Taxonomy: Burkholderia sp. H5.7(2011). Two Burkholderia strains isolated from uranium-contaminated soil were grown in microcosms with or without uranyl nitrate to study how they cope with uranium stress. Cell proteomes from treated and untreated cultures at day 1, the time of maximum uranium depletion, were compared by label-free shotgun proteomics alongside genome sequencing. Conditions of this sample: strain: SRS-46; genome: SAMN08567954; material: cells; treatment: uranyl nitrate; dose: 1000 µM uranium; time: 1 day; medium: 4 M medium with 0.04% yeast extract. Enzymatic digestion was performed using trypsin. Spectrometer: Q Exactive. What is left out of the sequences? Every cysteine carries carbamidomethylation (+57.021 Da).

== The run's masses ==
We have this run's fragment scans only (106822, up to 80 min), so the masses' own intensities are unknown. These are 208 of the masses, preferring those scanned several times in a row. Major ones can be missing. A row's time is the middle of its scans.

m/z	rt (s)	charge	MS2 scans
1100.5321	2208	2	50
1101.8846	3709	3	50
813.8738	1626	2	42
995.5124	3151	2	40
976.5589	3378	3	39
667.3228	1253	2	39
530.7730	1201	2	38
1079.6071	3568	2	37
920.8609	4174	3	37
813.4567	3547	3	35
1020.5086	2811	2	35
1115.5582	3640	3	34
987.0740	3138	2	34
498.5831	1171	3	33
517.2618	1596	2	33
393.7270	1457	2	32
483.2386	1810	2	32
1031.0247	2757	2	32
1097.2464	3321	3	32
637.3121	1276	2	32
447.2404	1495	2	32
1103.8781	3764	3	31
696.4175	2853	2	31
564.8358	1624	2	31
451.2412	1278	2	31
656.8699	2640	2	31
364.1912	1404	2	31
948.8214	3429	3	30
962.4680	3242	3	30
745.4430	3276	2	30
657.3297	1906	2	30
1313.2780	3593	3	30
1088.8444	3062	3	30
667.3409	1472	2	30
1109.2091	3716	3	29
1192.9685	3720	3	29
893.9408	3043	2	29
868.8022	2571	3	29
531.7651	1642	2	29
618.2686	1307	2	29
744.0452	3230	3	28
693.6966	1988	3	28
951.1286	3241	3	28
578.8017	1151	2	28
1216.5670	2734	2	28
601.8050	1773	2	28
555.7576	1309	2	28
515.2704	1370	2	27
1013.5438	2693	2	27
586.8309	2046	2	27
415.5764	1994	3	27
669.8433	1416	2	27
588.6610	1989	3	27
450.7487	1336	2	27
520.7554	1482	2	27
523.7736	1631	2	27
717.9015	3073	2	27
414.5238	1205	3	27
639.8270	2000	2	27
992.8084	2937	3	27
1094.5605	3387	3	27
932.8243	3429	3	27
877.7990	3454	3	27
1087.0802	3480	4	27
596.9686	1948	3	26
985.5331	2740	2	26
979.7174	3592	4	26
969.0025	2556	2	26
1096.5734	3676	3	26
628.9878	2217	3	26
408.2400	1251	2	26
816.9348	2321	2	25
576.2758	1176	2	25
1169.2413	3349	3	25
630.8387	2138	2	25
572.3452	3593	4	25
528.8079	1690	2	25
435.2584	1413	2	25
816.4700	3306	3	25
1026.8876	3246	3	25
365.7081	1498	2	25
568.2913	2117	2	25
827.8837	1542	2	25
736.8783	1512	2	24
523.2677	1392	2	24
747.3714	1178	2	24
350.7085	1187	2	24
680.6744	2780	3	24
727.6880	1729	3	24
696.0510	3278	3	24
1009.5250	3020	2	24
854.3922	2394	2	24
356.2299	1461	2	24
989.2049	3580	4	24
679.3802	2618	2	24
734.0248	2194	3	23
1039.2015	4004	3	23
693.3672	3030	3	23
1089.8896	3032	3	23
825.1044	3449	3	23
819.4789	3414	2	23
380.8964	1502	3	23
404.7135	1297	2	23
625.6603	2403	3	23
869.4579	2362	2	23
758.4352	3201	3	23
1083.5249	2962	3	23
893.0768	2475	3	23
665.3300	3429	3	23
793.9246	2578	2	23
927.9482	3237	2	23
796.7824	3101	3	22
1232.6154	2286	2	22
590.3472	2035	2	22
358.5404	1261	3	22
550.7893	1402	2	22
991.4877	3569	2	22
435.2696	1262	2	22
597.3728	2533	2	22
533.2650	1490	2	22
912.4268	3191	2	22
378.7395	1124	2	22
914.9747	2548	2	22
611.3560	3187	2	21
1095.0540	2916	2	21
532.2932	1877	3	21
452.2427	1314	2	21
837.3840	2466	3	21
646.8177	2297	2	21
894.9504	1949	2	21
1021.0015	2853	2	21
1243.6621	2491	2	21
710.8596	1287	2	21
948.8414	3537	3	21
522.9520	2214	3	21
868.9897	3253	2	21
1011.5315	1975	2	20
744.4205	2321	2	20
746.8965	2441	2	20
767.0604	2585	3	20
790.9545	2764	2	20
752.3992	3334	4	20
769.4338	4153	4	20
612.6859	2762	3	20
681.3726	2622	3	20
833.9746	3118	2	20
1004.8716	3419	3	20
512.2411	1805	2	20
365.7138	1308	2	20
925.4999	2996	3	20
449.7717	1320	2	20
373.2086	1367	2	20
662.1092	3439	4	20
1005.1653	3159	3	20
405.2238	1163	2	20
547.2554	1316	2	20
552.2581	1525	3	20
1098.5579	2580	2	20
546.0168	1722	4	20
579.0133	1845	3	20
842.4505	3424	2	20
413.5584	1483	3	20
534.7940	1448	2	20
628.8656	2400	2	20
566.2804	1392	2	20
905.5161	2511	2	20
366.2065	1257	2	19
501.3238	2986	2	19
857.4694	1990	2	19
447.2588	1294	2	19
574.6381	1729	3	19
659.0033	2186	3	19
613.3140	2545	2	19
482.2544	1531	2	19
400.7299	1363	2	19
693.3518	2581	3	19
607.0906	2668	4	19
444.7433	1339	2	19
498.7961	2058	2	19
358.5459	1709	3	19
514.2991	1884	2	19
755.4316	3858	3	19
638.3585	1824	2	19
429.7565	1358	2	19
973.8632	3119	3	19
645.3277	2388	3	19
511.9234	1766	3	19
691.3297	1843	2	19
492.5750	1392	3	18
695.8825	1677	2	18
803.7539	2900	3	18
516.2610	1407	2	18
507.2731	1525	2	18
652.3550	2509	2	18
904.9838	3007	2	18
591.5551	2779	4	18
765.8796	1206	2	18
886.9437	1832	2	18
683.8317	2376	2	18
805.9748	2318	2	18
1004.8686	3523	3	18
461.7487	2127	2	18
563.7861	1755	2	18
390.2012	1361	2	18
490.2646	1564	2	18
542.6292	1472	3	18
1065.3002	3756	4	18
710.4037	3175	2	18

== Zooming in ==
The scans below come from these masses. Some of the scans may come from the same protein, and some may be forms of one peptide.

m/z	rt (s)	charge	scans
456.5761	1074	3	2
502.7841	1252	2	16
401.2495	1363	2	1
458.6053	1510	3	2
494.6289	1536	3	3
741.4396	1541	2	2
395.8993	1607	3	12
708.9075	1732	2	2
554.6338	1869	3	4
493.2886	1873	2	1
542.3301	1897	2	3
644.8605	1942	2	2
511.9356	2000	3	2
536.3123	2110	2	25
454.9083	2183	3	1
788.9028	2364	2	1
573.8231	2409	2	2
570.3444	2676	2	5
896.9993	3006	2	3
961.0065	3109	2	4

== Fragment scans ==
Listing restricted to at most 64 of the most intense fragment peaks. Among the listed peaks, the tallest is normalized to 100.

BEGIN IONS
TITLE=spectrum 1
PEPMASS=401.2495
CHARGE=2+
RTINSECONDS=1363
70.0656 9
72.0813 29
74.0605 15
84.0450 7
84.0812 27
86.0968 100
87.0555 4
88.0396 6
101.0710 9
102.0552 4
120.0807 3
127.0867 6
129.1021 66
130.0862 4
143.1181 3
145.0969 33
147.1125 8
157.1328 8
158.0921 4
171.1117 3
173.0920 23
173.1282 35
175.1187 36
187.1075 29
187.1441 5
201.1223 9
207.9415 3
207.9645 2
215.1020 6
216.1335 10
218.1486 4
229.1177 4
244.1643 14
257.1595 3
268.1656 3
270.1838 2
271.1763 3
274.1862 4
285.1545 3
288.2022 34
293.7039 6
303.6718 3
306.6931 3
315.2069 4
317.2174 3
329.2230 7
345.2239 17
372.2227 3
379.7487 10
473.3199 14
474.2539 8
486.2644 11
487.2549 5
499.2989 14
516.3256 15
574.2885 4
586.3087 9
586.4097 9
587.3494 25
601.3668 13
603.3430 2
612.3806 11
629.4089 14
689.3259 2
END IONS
Top candidate: TAIK[+43.0058]AVR
Reliability: 90%
Matched peaks: 72.0813: V immonium | 74.0605: a1 | 86.0968: L/I immonium | 143.1181: internal AV-CO | 145.0969: a2 | 158.0921: y1-NH3 | 171.1117: internal AV | 173.0920: b2 | 175.1187: y1 | 257.1595: y2-NH3 | 268.1656: b3-H2O | 274.1862: y2 | 306.6931: y5-NH3^2+ | 315.2069: y5^2+ | 345.2239: y3 | 499.2989: y4-NH3 | 516.3256: y4 | 612.3806: y5-NH3 | 629.4089: y5

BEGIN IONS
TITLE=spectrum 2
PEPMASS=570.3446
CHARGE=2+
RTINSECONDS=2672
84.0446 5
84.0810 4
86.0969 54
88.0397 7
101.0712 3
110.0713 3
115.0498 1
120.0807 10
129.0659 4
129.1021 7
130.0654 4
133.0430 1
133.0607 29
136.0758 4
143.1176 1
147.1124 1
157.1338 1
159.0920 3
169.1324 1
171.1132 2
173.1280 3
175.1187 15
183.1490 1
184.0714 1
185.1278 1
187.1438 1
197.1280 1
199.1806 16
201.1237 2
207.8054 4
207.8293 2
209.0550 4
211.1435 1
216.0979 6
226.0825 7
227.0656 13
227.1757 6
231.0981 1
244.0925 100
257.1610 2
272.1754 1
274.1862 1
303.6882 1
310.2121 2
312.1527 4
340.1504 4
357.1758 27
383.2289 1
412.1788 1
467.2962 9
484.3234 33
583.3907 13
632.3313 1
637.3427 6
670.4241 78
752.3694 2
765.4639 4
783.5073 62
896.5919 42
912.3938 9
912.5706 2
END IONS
Top candidate: DQLLSVPLVR
Reliability: 99%
Matched peaks: 84.0446: Q-NH3 immonium | 86.0969: L/I immonium | 88.0397: a1 | 101.0712: Q immonium | 169.1324: internal VP-CO | 173.1280: internal LS-CO | 175.1187: y1 | 183.1490: internal PL-CO | 197.1280: internal VP | 199.1806: internal LL-CO | 201.1237: internal LS | 211.1435: internal PL | 216.0979: a2 | 226.0825: b2-H2O | 227.0656: b2-NH3 | 227.1757: internal LL | 244.0925: b2 | 257.1610: y2-NH3 | 274.1862: y2 | 310.2121: internal VPL | 340.1504: b3-NH3 | 357.1758: b3 | 467.2962: y4-NH3 | 484.3234: y4 | 583.3907: y5 | 670.4241: y6 | 783.5073: y7 | 896.5919: y8

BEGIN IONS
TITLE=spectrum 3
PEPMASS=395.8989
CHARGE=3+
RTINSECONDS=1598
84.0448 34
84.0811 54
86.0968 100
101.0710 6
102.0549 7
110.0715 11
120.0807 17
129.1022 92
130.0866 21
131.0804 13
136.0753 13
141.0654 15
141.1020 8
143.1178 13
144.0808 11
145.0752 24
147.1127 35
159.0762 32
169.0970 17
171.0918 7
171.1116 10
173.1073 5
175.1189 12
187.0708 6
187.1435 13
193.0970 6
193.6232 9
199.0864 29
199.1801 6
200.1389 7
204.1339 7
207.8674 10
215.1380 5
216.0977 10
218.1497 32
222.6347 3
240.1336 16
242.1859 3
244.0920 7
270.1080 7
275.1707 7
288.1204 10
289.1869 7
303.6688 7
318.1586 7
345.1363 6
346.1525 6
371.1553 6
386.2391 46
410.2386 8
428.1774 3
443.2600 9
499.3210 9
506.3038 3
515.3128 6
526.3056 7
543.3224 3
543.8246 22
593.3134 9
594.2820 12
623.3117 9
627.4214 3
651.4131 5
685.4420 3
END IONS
Top candidate: no confident match

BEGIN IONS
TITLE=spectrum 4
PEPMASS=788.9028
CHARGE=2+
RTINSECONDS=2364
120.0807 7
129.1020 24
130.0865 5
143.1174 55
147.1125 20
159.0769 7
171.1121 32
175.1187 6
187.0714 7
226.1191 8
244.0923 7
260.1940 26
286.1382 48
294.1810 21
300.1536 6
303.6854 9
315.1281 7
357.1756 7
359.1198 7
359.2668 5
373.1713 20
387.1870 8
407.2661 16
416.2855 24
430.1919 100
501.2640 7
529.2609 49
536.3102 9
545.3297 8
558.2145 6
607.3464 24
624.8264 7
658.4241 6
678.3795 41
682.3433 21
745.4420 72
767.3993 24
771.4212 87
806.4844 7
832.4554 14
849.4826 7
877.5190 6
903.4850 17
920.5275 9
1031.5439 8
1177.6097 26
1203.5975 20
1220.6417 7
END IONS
Top candidate: AVDAGDQAK[+43.0058]AAELFK
Reliability: 90%
Matched peaks: 120.0807: F immonium | 129.1020: y1-H2O | 130.0865: y1-NH3 | 143.1174: a2 | 147.1125: y1 | 171.1121: b2 | 244.0923: internal DAG | 286.1382: b3 | 294.1810: y2 | 315.1281: internal DQA | 357.1756: b4 | 359.1198: internal DAGD | 407.2661: y3 | 536.3102: y4 | 607.3464: y5 | 678.3795: y6 | 832.4554: y7-NH3 | 849.4826: y7 | 903.4850: y8-NH3 | 920.5275: y8 | 1031.5439: y9-NH3 | 1203.5975: y11-NH3 | 1220.6417: y11

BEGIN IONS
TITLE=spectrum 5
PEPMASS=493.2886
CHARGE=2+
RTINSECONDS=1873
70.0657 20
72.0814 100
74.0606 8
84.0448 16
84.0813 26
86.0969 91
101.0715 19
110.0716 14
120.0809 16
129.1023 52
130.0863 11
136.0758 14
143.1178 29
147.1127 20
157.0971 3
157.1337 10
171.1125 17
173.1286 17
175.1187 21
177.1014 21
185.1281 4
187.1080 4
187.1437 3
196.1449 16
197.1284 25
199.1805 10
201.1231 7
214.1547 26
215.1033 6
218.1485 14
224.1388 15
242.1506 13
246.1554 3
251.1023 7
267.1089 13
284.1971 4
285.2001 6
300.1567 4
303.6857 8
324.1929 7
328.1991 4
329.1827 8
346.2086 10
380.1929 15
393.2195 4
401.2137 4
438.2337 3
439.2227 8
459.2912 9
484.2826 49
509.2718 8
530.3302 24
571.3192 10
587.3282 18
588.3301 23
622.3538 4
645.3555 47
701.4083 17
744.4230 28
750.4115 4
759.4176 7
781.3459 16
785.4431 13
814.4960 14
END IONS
Top candidate: QLVDALQAK
Reliability: 99%
Matched peaks: 72.0814: V immonium | 84.0448: Q-NH3 immonium | 84.0813: K-NH3 immonium | 86.0969: L/I immonium | 101.0715: a1 | 129.1023: y1-H2O | 130.0863: y1-NH3 | 147.1127: y1 | 157.1337: internal AL-CO | 185.1281: internal AL | 187.1080: internal VD-CO | 201.1231: y2-NH3 | 214.1547: a2 | 215.1033: internal VD | 218.1485: y2 | 224.1388: b2-H2O | 242.1506: b2 | 300.1567: internal DAL | 324.1929: b3-NH3 | 328.1991: y3-H2O | 329.1827: y3-NH3 | 346.2086: y3 | 438.2337: b4-H2O | 439.2227: b4-NH3 | 459.2912: y4 | 484.2826: p-H2O^2+ | 509.2718: b5-H2O | 530.3302: y5 | 622.3538: b6-H2O | 645.3555: y6 | 744.4230: y7 | 750.4115: b7-H2O

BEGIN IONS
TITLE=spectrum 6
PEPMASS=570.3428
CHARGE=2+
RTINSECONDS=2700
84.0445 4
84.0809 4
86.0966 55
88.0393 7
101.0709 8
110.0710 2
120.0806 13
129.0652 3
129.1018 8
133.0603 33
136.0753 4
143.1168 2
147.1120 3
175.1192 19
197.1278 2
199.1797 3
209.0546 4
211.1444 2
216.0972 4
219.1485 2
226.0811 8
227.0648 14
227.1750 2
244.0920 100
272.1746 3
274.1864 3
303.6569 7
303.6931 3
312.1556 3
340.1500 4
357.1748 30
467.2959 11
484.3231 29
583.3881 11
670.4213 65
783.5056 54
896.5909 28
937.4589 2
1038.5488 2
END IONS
Same precursor as scan 2 and at about the same time. Shared peaks include that scan's b3, y1, y2, y4, y5, y6, y7 and y8.
Top candidate: DQLLSVPLVR
Reliability: 99%
Matched peaks: 84.0445: Q-NH3 immonium | 86.0966: L/I immonium | 88.0393: a1 | 101.0709: Q immonium | 175.1192: y1 | 197.1278: internal VP | 199.1797: internal LL-CO | 211.1444: internal PL | 216.0972: a2 | 226.0811: b2-H2O | 227.0648: b2-NH3 | 227.1750: internal LL | 244.0920: b2 | 274.1864: y2 | 340.1500: b3-NH3 | 357.1748: b3 | 467.2959: y4-NH3 | 484.3231: y4 | 583.3881: y5 | 670.4213: y6 | 783.5056: y7 | 896.5909: y8

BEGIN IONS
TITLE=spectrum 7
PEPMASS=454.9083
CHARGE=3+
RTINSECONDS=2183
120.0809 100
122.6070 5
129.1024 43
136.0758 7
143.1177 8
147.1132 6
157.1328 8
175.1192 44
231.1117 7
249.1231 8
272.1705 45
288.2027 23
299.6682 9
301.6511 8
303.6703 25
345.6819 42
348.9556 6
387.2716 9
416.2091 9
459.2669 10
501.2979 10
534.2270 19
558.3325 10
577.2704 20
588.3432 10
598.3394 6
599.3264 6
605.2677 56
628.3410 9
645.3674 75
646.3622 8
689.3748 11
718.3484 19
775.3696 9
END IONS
Top candidate: FDRDALGSNVLR
Reliability: 99%
Matched peaks: 120.0809: F immonium | 175.1192: y1 | 288.2027: y2 | 387.2716: y3 | 534.2270: b4 | 577.2704: a5 | 588.3432: y5 | 599.3264: y11-H2O^2+ | 605.2677: b5 | 628.3410: y6-NH3 | 645.3674: y6 | 718.3484: b6 | 775.3696: b7

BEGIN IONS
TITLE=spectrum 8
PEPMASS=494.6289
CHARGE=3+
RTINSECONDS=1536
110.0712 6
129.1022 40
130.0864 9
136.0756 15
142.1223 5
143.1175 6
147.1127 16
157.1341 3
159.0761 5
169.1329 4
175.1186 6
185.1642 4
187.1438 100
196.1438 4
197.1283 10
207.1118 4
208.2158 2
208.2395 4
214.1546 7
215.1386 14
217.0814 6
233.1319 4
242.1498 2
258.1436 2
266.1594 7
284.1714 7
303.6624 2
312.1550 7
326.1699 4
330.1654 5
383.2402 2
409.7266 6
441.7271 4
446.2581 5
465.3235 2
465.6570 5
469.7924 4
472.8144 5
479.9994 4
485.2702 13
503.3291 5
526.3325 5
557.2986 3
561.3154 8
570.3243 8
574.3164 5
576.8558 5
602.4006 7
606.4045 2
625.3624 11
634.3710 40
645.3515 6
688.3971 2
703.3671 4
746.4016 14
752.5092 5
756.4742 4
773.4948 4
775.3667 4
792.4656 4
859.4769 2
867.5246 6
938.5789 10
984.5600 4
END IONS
Top candidate: TIDTIADKKIVHK
Reliability: 99%
Matched peaks: 110.0712: H immonium | 129.1022: y1-H2O | 130.0864: y1-NH3 | 147.1127: y1 | 187.1438: a2 | 197.1283: b2-H2O | 215.1386: b2 | 217.0814: internal DT | 266.1594: y2-H2O | 284.1714: y2 | 312.1550: b3-H2O | 330.1654: b3 | 383.2402: y3 | 469.7924: y8^2+ | 485.2702: b9-NH3^2+ | 526.3325: y9^2+ | 576.8558: y10^2+ | 625.3624: y11-H2O^2+ | 634.3710: y11^2+ | 752.5092: y6 | 938.5789: y8

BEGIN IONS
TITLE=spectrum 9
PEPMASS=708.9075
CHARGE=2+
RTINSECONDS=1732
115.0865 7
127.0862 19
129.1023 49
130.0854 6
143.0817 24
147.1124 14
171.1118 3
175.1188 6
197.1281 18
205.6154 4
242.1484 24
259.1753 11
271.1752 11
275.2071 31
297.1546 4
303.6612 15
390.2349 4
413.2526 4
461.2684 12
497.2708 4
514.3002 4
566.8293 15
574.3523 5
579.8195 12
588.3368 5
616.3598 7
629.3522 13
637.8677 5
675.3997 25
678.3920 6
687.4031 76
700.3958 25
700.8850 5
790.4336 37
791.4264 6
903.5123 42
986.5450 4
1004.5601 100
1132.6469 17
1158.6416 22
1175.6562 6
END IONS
Top candidate: AAVK[+43.0058]TIDTIADKK
Reliability: 90%
Matched peaks: 115.0865: a2 | 129.1023: y1-H2O | 130.0854: y1-NH3 | 143.0817: b2 | 147.1124: y1 | 171.1118: internal AV | 242.1484: b3 | 271.1752: internal VK[+43.0058] | 275.2071: y2 | 390.2349: y3 | 413.2526: b4 | 461.2684: y4 | 497.2708: b5-NH3 | 514.3002: b5 | 574.3523: y5 | 579.8195: y10-NH3^2+ | 588.3368: y10^2+ | 629.3522: y11-NH3^2+ | 637.8677: y11^2+ | 675.3997: y6 | 700.3958: p-NH3^2+ | 790.4336: y7 | 903.5123: y8 | 986.5450: y9-H2O | 1004.5601: y9 | 1158.6416: y10-NH3 | 1175.6562: y10

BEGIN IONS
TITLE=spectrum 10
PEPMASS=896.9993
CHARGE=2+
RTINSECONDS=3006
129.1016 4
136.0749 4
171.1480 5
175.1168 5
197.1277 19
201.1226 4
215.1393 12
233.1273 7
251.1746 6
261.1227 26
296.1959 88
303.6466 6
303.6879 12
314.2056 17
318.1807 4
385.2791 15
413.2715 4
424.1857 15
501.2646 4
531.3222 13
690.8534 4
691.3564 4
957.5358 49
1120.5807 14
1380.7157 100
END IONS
Top candidate: LTVVPYYPLTDATLAR
Reliability: 90%
Matched peaks: 136.0749: Y immonium | 175.1168: y1 | 197.1277: b2-H2O | 201.1226: internal TV | 215.1393: b2 | 233.1273: internal PY-CO | 261.1227: internal PY | 296.1959: b3-H2O | 314.2056: b3 | 385.2791: a4 | 413.2715: b4 | 424.1857: internal PYY | 531.3222: y5 | 690.8534: y12^2+ | 691.3564: y12^2+ isotope | 957.5358: y9 | 1120.5807: y10 | 1380.7157: y12

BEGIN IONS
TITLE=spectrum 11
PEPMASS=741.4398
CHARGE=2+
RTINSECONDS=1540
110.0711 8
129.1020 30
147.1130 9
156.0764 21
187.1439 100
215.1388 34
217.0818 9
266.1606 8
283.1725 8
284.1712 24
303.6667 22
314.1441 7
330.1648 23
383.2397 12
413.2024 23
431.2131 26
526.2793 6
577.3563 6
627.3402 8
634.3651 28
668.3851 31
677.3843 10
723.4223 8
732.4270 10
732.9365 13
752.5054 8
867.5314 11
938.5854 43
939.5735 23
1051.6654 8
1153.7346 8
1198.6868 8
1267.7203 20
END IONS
Same neutral mass as scan 8, at another charge and at about the same time. Shared peaks include that scan's b2, b3, y1, y2, y3, y6, y8 and y11^2+.
Top candidate: TIDTIADKKIVHK
Reliability: 99%
Matched peaks: 110.0711: H immonium | 129.1020: y1-H2O | 147.1130: y1 | 187.1439: a2 | 215.1388: b2 | 217.0818: internal DT | 266.1606: y2-H2O | 284.1712: y2 | 330.1648: b3 | 383.2397: y3 | 413.2024: b4-H2O | 431.2131: b4 | 526.2793: b5-H2O | 634.3651: y11^2+ | 668.3851: b12^2+ | 732.4270: p-H2O^2+ | 732.9365: p-NH3^2+ | 752.5054: y6 | 867.5314: y7 | 938.5854: y8 | 1051.6654: y9 | 1198.6868: b11 | 1267.7203: y11

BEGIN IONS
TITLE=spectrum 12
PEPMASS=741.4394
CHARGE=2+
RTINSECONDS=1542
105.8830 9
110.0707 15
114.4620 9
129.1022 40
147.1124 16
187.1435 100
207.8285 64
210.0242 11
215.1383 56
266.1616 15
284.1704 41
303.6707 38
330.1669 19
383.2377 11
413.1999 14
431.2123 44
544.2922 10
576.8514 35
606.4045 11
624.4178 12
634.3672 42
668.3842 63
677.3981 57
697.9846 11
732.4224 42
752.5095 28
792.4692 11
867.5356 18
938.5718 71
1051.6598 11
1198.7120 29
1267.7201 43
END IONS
Same neutral mass as scan 8, at another charge and at about the same time. The peaks in common include that scan's b3, y1, y2, y3, y6, y8, y10^2+ and y11^2+.
Top candidate: TIDTIADKKIVHK
Reliability: 99%
Matched peaks: 110.0707: H immonium | 129.1022: y1-H2O | 147.1124: y1 | 187.1435: a2 | 215.1383: b2 | 266.1616: y2-H2O | 284.1704: y2 | 330.1669: b3 | 383.2377: y3 | 413.1999: b4-H2O | 431.2123: b4 | 544.2922: b5 | 576.8514: y10^2+ | 624.4178: y5 | 634.3672: y11^2+ | 668.3842: b12^2+ | 732.4224: p-H2O^2+ | 752.5095: y6 | 867.5356: y7 | 938.5718: y8 | 1051.6598: y9 | 1198.7120: b11 | 1267.7201: y11

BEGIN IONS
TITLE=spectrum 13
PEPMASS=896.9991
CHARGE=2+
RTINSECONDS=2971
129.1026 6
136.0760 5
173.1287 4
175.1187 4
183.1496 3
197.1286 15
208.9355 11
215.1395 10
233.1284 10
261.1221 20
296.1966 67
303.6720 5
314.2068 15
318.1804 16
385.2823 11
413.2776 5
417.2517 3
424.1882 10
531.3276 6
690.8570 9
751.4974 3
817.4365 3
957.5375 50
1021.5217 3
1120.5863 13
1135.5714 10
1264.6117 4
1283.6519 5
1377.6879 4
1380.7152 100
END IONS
The same precursor as scan 10. Recurring here: scan 10's b3, b4, y1, y5, y9, y10, y12 and y12^2+.
Top candidate: LTVVPYYPLTDATLAR
Reliability: 99%
Matched peaks: 136.0760: Y immonium | 175.1187: y1 | 197.1286: b2-H2O | 215.1395: b2 | 233.1284: internal PY-CO | 261.1221: internal PY | 296.1966: b3-H2O | 314.2068: b3 | 385.2823: a4 | 413.2776: b4 | 424.1882: internal PYY | 531.3276: y5 | 690.8570: y12^2+ | 957.5375: y9 | 1120.5863: y10 | 1283.6519: y11 | 1380.7152: y12

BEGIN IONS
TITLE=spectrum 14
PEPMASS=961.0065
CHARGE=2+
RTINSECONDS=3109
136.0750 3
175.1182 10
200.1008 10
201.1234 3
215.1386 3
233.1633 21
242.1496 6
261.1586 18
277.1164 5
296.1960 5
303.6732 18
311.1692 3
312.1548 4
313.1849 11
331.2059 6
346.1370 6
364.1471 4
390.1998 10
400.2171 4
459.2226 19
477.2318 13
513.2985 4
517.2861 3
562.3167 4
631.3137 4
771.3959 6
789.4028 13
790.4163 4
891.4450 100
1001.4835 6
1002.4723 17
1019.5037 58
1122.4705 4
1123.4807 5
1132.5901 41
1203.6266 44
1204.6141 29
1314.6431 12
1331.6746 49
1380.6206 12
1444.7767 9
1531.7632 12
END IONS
Top candidate: LFESIQAIQPYNWGVR
Reliability: 99%
Matched peaks: 136.0750: Y immonium | 175.1182: y1 | 200.1008: internal QA | 201.1234: internal SI | 233.1633: a2 | 242.1496: internal IQ | 261.1586: b2 | 277.1164: internal FE | 313.1849: internal IQA | 331.2059: y3 | 346.1370: internal FES-H2O | 364.1471: internal FES | 390.1998: b3 | 400.2171: internal SIQA | 459.2226: b4-H2O | 477.2318: b4 | 517.2861: y4 | 771.3959: b7-H2O | 789.4028: b7 | 891.4450: y7 | 1002.4723: y8-NH3 | 1019.5037: y8 | 1132.5901: y9 | 1203.6266: y10 | 1314.6431: y11-NH3 | 1331.6746: y11 | 1444.7767: y12

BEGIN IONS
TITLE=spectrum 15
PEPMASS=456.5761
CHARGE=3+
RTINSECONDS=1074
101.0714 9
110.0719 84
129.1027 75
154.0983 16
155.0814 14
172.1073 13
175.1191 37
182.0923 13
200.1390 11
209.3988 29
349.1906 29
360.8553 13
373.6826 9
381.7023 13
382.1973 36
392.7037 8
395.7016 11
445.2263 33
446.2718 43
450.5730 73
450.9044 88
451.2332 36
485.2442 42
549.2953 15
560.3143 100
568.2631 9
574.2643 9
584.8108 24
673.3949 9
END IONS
Top candidate: QAAKANSHNSALR
Reliability: 99%
Matched peaks: 101.0714: a1 | 110.0719: H immonium | 172.1073: a2 | 175.1191: y1 | 182.0923: b2-H2O | 200.1390: internal AK | 349.1906: y6^2+ | 392.7037: y7^2+ | 395.7016: b8-H2O^2+ | 446.2718: y4 | 450.5730: p-H2O^3+ | 450.9044: p-NH3^3+ | 485.2442: y9^2+ | 549.2953: y10^2+ | 560.3143: y5 | 584.8108: y11^2+

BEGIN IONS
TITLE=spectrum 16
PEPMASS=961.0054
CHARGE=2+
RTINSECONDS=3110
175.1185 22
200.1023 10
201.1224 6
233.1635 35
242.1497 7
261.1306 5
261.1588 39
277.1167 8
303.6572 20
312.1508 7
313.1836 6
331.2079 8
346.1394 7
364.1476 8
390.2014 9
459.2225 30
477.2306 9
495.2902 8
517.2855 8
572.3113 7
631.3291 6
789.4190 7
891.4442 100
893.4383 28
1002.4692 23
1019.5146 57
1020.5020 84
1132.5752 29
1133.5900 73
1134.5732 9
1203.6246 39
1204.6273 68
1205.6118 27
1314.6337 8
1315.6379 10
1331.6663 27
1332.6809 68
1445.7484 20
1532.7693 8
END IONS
Same precursor as scan 14 and at about the same time. Recurring here: that scan's b3, b4, b7, y1, y3, y4, y7 and y10.
Top candidate: LFESIQAIQPYNWGVR
Reliability: 99%
Matched peaks: 175.1185: y1 | 200.1023: internal QA | 201.1224: internal SI | 233.1635: a2 | 242.1497: internal IQ | 261.1588: b2 | 277.1167: internal FE | 313.1836: internal IQA | 331.2079: y3 | 346.1394: internal FES-H2O | 364.1476: internal FES | 390.2014: b3 | 459.2225: b4-H2O | 477.2306: b4 | 517.2855: y4 | 572.3113: b5-H2O | 631.3291: y5 | 789.4190: b7 | 891.4442: y7 | 1002.4692: y8-NH3 | 1203.6246: y10

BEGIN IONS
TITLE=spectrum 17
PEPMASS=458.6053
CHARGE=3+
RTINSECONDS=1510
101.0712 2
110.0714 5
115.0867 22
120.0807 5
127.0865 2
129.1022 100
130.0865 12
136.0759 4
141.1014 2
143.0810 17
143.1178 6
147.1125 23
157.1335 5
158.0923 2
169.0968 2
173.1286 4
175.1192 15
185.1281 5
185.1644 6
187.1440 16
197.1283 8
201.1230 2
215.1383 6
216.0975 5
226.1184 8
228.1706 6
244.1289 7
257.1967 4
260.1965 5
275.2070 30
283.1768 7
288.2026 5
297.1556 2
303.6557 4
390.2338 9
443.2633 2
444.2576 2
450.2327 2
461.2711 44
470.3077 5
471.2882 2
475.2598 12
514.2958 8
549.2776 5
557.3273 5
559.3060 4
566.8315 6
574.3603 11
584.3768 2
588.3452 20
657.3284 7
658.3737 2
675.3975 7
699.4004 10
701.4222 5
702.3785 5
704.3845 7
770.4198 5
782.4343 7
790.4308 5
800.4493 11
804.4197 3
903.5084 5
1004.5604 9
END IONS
Relative to scan 9, the neutral mass is about 43.01 Da lighter. The peaks in common include scan 9's y2, y3, y4, y5, y6, y7, y8 and y9. Shifted by that mass, divided by the ion's charge: that scan's b5 to 471.2882, y10^2+ to 566.8315.
Top candidate: AAVKTIDTIADKK
Reliability: 99%
Matched peaks: 115.0867: a2 | 129.1022: y1-H2O | 130.0865: y1-NH3 | 143.0810: b2 | 147.1125: y1 | 157.1335: internal IA-CO | 185.1281: internal IA | 187.1440: internal TI-CO | 197.1283: internal TI-H2O | 215.1383: internal TI | 228.1706: internal VK | 244.1289: internal DK | 257.1967: y2-H2O | 275.2070: y2 | 390.2338: y3 | 443.2633: y4-H2O | 461.2711: y4 | 471.2882: b5 | 557.3273: y5-NH3 | 566.8315: y10^2+ | 574.3603: y5 | 584.3768: b6 | 658.3737: y6-NH3 | 675.3975: y6 | 699.4004: b7 | 782.4343: b8-H2O | 790.4308: y7 | 800.4493: b8 | 903.5084: y8 | 1004.5604: y9

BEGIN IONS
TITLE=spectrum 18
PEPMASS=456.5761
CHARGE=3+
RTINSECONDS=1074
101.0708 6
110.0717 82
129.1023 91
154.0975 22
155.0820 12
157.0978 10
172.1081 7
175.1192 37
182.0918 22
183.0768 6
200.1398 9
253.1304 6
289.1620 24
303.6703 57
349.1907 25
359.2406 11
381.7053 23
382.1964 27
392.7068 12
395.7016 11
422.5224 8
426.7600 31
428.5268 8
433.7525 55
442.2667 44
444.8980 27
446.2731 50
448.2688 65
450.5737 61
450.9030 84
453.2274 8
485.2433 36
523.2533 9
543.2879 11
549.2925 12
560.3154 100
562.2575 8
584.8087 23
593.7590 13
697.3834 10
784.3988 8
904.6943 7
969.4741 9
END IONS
Same precursor as scan 15 and at about the same time. Shared peaks include scan 15's y1, y4, y5, y6^2+, y7^2+, y9^2+, y10^2+ and y11^2+.
Top candidate: QAAKANSHNSALR
Reliability: 99%
Matched peaks: 101.0708: a1 | 110.0717: H immonium | 172.1081: a2 | 175.1192: y1 | 182.0918: b2-H2O | 183.0768: b2-NH3 | 200.1398: internal AK | 253.1304: b3-H2O | 349.1907: y6^2+ | 359.2406: y3 | 392.7068: y7^2+ | 395.7016: b8-H2O^2+ | 446.2731: y4 | 450.5737: p-H2O^3+ | 450.9030: p-NH3^3+ | 485.2433: y9^2+ | 543.2879: y5-NH3 | 549.2925: y10^2+ | 560.3154: y5 | 584.8087: y11^2+ | 697.3834: y6 | 784.3988: y7 | 969.4741: y9

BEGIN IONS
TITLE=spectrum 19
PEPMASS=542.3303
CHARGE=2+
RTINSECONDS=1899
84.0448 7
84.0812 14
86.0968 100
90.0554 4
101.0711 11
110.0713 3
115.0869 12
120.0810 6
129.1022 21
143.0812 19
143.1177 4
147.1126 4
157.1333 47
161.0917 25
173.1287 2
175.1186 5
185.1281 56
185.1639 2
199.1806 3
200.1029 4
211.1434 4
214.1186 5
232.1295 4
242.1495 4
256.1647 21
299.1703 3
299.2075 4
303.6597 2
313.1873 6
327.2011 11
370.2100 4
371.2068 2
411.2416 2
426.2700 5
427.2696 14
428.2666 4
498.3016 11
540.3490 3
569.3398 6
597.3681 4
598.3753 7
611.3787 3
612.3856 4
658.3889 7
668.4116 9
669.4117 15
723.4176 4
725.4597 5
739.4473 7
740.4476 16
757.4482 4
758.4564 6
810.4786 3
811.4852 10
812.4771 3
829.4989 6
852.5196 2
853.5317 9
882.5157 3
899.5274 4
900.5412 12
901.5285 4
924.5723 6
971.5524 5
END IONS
Top candidate: LAAAVKGLQAAA
Reliability: 99%
Matched peaks: 84.0448: Q-NH3 immonium | 84.0812: K-NH3 immonium | 86.0968: L/I immonium | 90.0554: y1 | 101.0711: Q immonium | 143.0812: y2-H2O | 157.1333: a2 | 161.0917: y2 | 185.1281: b2 | 200.1029: internal QA | 214.1186: y3-H2O | 232.1295: y3 | 242.1495: internal LQ | 256.1647: b3 | 299.1703: internal GLQ | 299.2075: a4 | 313.1873: internal LQA | 327.2011: b4 | 370.2100: internal GLQA | 426.2700: b5 | 611.3787: b7 | 658.3889: y7 | 757.4482: y8 | 852.5196: b9 | 882.5157: y10-NH3 | 899.5274: y10

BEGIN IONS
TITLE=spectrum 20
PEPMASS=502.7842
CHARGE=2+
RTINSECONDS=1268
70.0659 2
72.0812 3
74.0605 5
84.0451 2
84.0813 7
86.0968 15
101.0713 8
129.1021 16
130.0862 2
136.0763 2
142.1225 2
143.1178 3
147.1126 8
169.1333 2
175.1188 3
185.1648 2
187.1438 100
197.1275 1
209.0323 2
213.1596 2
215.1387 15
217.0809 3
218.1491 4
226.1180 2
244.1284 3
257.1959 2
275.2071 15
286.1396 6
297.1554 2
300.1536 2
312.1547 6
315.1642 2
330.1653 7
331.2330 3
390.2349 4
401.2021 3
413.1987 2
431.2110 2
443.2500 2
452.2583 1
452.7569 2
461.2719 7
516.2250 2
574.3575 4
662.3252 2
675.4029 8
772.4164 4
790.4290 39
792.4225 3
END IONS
Relative to scan 17, the neutral mass is about 369.24 Da lighter. Shared peaks include that scan's y1, y2, y3, y4, y5, y6 and y7. Moved by the same mass: scan 17's b6 to 215.1387 (b2 here), b7 to 330.1653 (b3 here), b8 to 431.2110 (b4 here).
Top candidate: TIDTIADKK
Reliability: 99%
Matched peaks: 74.0605: a1 | 84.0813: K-NH3 immonium | 86.0968: L/I immonium | 129.1021: y1-H2O | 130.0862: y1-NH3 | 147.1126: y1 | 187.1438: a2 | 197.1275: b2-H2O | 215.1387: b2 | 217.0809: internal DT | 244.1284: internal DK | 257.1959: y2-H2O | 275.2071: y2 | 300.1536: internal IAD | 312.1547: b3-H2O | 315.1642: internal ADK | 330.1653: b3 | 390.2349: y3 | 401.2021: internal DTIA | 413.1987: b4-H2O | 431.2110: b4 | 443.2500: y8-H2O^2+ | 452.2583: y8^2+ | 452.7569: y8^2+ isotope | 461.2719: y4 | 574.3575: y5 | 675.4029: y6 | 772.4164: y7-H2O | 790.4290: y7

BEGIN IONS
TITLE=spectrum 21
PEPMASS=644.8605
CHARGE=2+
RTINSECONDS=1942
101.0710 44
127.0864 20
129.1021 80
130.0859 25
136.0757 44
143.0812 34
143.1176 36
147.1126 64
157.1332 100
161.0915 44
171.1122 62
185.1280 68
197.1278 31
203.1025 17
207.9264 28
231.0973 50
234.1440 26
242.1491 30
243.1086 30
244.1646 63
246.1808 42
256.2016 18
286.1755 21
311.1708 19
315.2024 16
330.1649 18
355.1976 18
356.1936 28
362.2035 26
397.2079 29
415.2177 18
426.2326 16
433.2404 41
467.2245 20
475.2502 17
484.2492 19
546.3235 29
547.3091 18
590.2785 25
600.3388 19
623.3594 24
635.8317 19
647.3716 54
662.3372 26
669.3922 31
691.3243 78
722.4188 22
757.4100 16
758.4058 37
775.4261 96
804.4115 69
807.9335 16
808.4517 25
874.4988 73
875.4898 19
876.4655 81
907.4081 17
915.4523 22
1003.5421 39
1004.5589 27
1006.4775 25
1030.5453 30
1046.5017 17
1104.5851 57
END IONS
Against scan 9, this peptide measures about 128.09 Da lighter. Recurring here: scan 9's b2, b3 and y1. Moved by the same mass: scan 9's y6 to 547.3091 (y5 here), y7 to 662.3372 (y6 here), y8 to 775.4261 (y7 here), y9 to 876.4655 (y8 here).
Top candidate: AAVK[+43.0058]TIDTIADK
Reliability: 90%
Matched peaks: 129.1021: y1-H2O | 130.0859: y1-NH3 | 143.0812: b2 | 147.1126: y1 | 242.1491: b3 | 286.1755: internal TIA | 330.1649: internal TID | 547.3091: y5 | 600.3388: y11-H2O^2+ | 662.3372: y6 | 757.4100: y7-H2O | 775.4261: y7 | 876.4655: y8 | 1030.5453: y9-NH3

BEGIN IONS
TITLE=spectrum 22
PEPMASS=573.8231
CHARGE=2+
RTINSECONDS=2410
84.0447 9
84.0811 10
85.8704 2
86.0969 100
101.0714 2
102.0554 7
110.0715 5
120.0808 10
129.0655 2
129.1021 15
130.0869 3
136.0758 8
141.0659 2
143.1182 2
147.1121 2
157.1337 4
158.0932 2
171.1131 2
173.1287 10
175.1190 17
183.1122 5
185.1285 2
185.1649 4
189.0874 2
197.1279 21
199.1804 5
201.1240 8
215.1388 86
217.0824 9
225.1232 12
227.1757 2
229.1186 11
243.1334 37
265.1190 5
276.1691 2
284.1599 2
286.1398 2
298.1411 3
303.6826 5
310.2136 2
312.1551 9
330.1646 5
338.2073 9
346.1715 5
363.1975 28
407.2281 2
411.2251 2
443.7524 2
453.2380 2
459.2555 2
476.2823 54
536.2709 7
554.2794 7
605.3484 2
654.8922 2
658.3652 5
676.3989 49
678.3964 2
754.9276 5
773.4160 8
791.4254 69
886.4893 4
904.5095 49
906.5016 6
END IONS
Top candidate: ELLDTVISTR
Reliability: 99%
Matched peaks: 84.0447: E-H2O immonium | 86.0969: L/I immonium | 102.0554: a1 | 158.0932: y1-NH3 | 173.1287: internal TV-CO | 175.1190: y1 | 183.1122: internal TV-H2O | 189.0874: internal ST | 199.1804: internal LL-CO | 201.1240: internal TV | 215.1388: a2 | 217.0824: internal DT | 225.1232: b2-H2O | 227.1757: internal LL | 229.1186: internal LD | 243.1334: b2 | 276.1691: y2 | 312.1551: internal LDT-H2O | 330.1646: internal LDT | 338.2073: b3-H2O | 346.1715: y3-NH3 | 363.1975: y3 | 443.7524: y8-H2O^2+ | 453.2380: b4-H2O | 459.2555: y4-NH3 | 476.2823: y4 | 554.2794: b5-H2O | 676.3989: y6 | 773.4160: y7-H2O | 791.4254: y7 | 904.5095: y8

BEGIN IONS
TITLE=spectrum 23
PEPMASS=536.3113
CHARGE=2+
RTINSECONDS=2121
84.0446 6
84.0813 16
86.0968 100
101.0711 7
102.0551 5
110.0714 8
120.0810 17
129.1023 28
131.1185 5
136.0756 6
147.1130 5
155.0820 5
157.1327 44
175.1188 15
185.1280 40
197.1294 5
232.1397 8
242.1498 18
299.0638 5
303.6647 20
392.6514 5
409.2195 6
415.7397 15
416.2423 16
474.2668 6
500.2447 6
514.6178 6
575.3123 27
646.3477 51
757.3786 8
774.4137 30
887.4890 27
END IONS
Top candidate: AILQATLEGR
Reliability: 99%
Matched peaks: 84.0446: E-H2O immonium | 86.0968: L/I immonium | 101.0711: Q immonium | 102.0551: E immonium | 157.1327: a2 | 175.1188: y1 | 185.1280: b2 | 232.1397: y2 | 242.1498: internal LQ | 474.2668: y4 | 575.3123: y5 | 646.3477: y6 | 757.3786: y7-NH3 | 774.4137: y7 | 887.4890: y8

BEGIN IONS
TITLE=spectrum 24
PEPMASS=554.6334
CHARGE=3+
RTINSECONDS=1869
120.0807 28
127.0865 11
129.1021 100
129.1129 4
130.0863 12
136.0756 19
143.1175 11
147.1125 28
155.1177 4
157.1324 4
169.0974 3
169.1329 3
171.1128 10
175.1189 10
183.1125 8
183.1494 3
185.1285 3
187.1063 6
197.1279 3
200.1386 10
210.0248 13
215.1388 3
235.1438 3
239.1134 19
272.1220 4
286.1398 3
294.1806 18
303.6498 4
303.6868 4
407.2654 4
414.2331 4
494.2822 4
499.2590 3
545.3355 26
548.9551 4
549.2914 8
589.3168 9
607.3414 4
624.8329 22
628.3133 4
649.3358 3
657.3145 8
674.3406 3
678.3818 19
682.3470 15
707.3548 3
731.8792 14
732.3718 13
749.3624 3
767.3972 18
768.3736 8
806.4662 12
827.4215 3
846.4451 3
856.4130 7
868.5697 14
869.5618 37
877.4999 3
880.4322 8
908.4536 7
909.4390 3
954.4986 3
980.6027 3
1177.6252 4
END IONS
Compared with scan 4, the neutral mass is about 85.09 Da heavier. The peaks in common include that scan's y1, y2, y3, y5 and y6.
Top candidate: KAVDAGDQAKAAELFK
Reliability: 99%
Matched peaks: 120.0807: F immonium | 129.1021: y1-H2O | 130.0863: y1-NH3 | 147.1125: y1 | 183.1125: b2-NH3 | 200.1386: b2 | 272.1220: internal AAE | 286.1398: internal AVD | 294.1806: y2 | 407.2654: y3 | 414.2331: b4 | 494.2822: y9-H2O^2+ | 548.9551: p-NH3^3+ | 549.2914: p-NH3^3+ isotope | 589.3168: y11^2+ | 607.3414: y5 | 624.8329: y12^2+ | 628.3133: b13^2+ | 657.3145: b7 | 678.3818: y6 | 682.3470: y13^2+ | 731.8792: y14^2+ | 767.3972: y15^2+ | 806.4662: y7 | 856.4130: b9 | 877.4999: y8 | 1177.6252: y11

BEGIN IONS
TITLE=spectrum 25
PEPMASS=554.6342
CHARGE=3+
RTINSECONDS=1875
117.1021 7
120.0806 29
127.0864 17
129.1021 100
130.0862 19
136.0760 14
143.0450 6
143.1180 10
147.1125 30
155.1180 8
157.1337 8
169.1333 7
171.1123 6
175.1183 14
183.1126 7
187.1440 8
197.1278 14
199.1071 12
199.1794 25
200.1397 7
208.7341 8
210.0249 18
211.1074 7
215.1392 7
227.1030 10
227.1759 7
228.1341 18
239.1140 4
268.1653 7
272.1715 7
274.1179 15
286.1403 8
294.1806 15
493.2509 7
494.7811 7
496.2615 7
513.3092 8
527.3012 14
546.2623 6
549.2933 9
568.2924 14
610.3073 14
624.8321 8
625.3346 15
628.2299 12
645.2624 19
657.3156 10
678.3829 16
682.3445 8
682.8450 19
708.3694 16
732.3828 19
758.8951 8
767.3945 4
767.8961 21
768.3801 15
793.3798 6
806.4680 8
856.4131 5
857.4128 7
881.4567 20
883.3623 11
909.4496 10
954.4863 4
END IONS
Same precursor as scan 24 and at about the same time. Shared peaks include scan 24's b9, y1, y2, y6, y7, y12^2+, y13^2+ and y15^2+.
Top candidate: KAVDAGDQAKAAELFK
Reliability: 99%
Matched peaks: 120.0806: F immonium | 129.1021: y1-H2O | 130.0862: y1-NH3 | 147.1125: y1 | 183.1126: b2-NH3 | 199.1071: b4-NH3^2+ | 200.1397: b2 | 286.1403: internal AVD | 294.1806: y2 | 494.7811: y9-NH3^2+ | 624.8321: y12^2+ | 657.3156: b7 | 678.3829: y6 | 682.3445: y13^2+ | 758.8951: y15-NH3^2+ | 767.3945: y15^2+ | 806.4680: y7 | 856.4131: b9

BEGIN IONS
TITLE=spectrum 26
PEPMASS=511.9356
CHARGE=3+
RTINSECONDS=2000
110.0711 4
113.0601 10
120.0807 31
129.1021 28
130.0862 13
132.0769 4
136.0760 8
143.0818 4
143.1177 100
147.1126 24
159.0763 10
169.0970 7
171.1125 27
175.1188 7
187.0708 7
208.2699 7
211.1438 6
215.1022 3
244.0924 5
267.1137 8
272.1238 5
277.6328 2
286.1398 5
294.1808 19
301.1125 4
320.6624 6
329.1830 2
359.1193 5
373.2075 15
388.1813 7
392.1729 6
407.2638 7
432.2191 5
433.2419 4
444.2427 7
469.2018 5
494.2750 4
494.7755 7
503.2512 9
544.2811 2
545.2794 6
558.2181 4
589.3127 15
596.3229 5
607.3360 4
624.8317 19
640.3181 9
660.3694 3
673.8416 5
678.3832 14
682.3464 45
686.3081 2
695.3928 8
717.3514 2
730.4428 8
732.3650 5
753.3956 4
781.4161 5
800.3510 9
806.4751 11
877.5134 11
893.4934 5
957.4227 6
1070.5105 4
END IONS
Against scan 4, this peptide measures about 43.01 Da lighter. Shared peaks include scan 4's b2, b3, y1, y2, y3 and y6. Shifted by that mass: scan 4's y7 to 806.4751, y8 to 877.5134.
Top candidate: AVDAGDQAKAAELFK
Reliability: 99%
Matched peaks: 120.0807: F immonium | 129.1021: y1-H2O | 130.0862: y1-NH3 | 143.0818: internal AA | 143.1177: a2 | 147.1126: y1 | 159.0763: internal DA-CO | 171.1125: b2 | 187.0708: internal DA | 215.1022: internal VD | 244.0924: internal DQ | 272.1238: internal AAE | 286.1398: b3 | 294.1808: y2 | 301.1125: internal GDQ | 359.1193: internal DAGD | 407.2638: y3 | 494.7755: y9-NH3^2+ | 589.3127: y11^2+ | 624.8317: y12^2+ | 660.3694: y6-H2O | 678.3832: y6 | 682.3464: y13^2+ | 806.4751: y7 | 877.5134: y8

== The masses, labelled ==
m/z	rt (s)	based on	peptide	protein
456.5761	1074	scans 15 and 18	QAAKANSHNSALR	rpsT
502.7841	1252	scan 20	TIDTIADKK	rpsT
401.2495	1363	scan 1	TAIK[+43.0058]AVR	rpsT
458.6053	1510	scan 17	AAVKTIDTIADKK	rpsT
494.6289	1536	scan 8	TIDTIADKKIVHK	rpsT
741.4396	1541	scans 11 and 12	TIDTIADKKIVHK	rpsT
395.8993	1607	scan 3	not assigned	-
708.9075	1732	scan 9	AAVK[+43.0058]TIDTIADKK	rpsT
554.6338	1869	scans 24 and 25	KAVDAGDQAKAAELFK	rpsT
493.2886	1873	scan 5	QLVDALQAK	a variant or close relative of Type VI secretion system-associated protein (A0ABD6PWF9)
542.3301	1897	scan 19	LAAAVKGLQAAA	rpsT
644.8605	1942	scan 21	AAVK[+43.0058]TIDTIADK	rpsT
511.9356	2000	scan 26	AVDAGDQAKAAELFK	rpsT
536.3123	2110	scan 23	AILQATLEGR	ATPase AAA (A0AAE8NBS1)
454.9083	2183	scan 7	FDRDALGSNVLR	Type VI secretion system-associated protein (A0ABD6PWF9)
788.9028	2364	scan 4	AVDAGDQAK[+43.0058]AAELFK	rpsT
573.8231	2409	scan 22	ELLDTVISTR	Type VI secretion system-associated protein (A0ABD6PWF9)
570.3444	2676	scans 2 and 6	DQLLSVPLVR	Type VI secretion system-associated protein (A0ABD6PWF9)
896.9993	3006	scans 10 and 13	LTVVPYYPLTDATLAR	ATPase AAA (A0AAE8NBS1)
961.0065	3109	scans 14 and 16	LFESIQAIQPYNWGVR	Type VI secretion system-associated protein (A0ABD6PWF9)

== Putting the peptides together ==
- Scans 1, 4, 8, 9, 11, 12, 15, 17, 18, 19, 20, 21, 24, 25 and 26: 9 peptides of Small ribosomal subunit protein bS20 (rpsT, A0A124XY72, Burkholderia ubonensis). These scans cover residues 13-25, 30-69 and 79-90 of its 90 residues.
- Scans 2, 5, 6, 7, 14, 16 and 22: 5 peptides of Type VI secretion system-associated protein (BGV66_27710, A0ABD6PWF9, Burkholderia ubonensis) or of its close relatives.
- Scans 10, 13 and 23: 2 peptides of ATPase AAA (clpV1_1, A0AAE8NBS1, Burkholderia cepacia). These scans cover residues 778-793 and 853-862 of its 886 residues.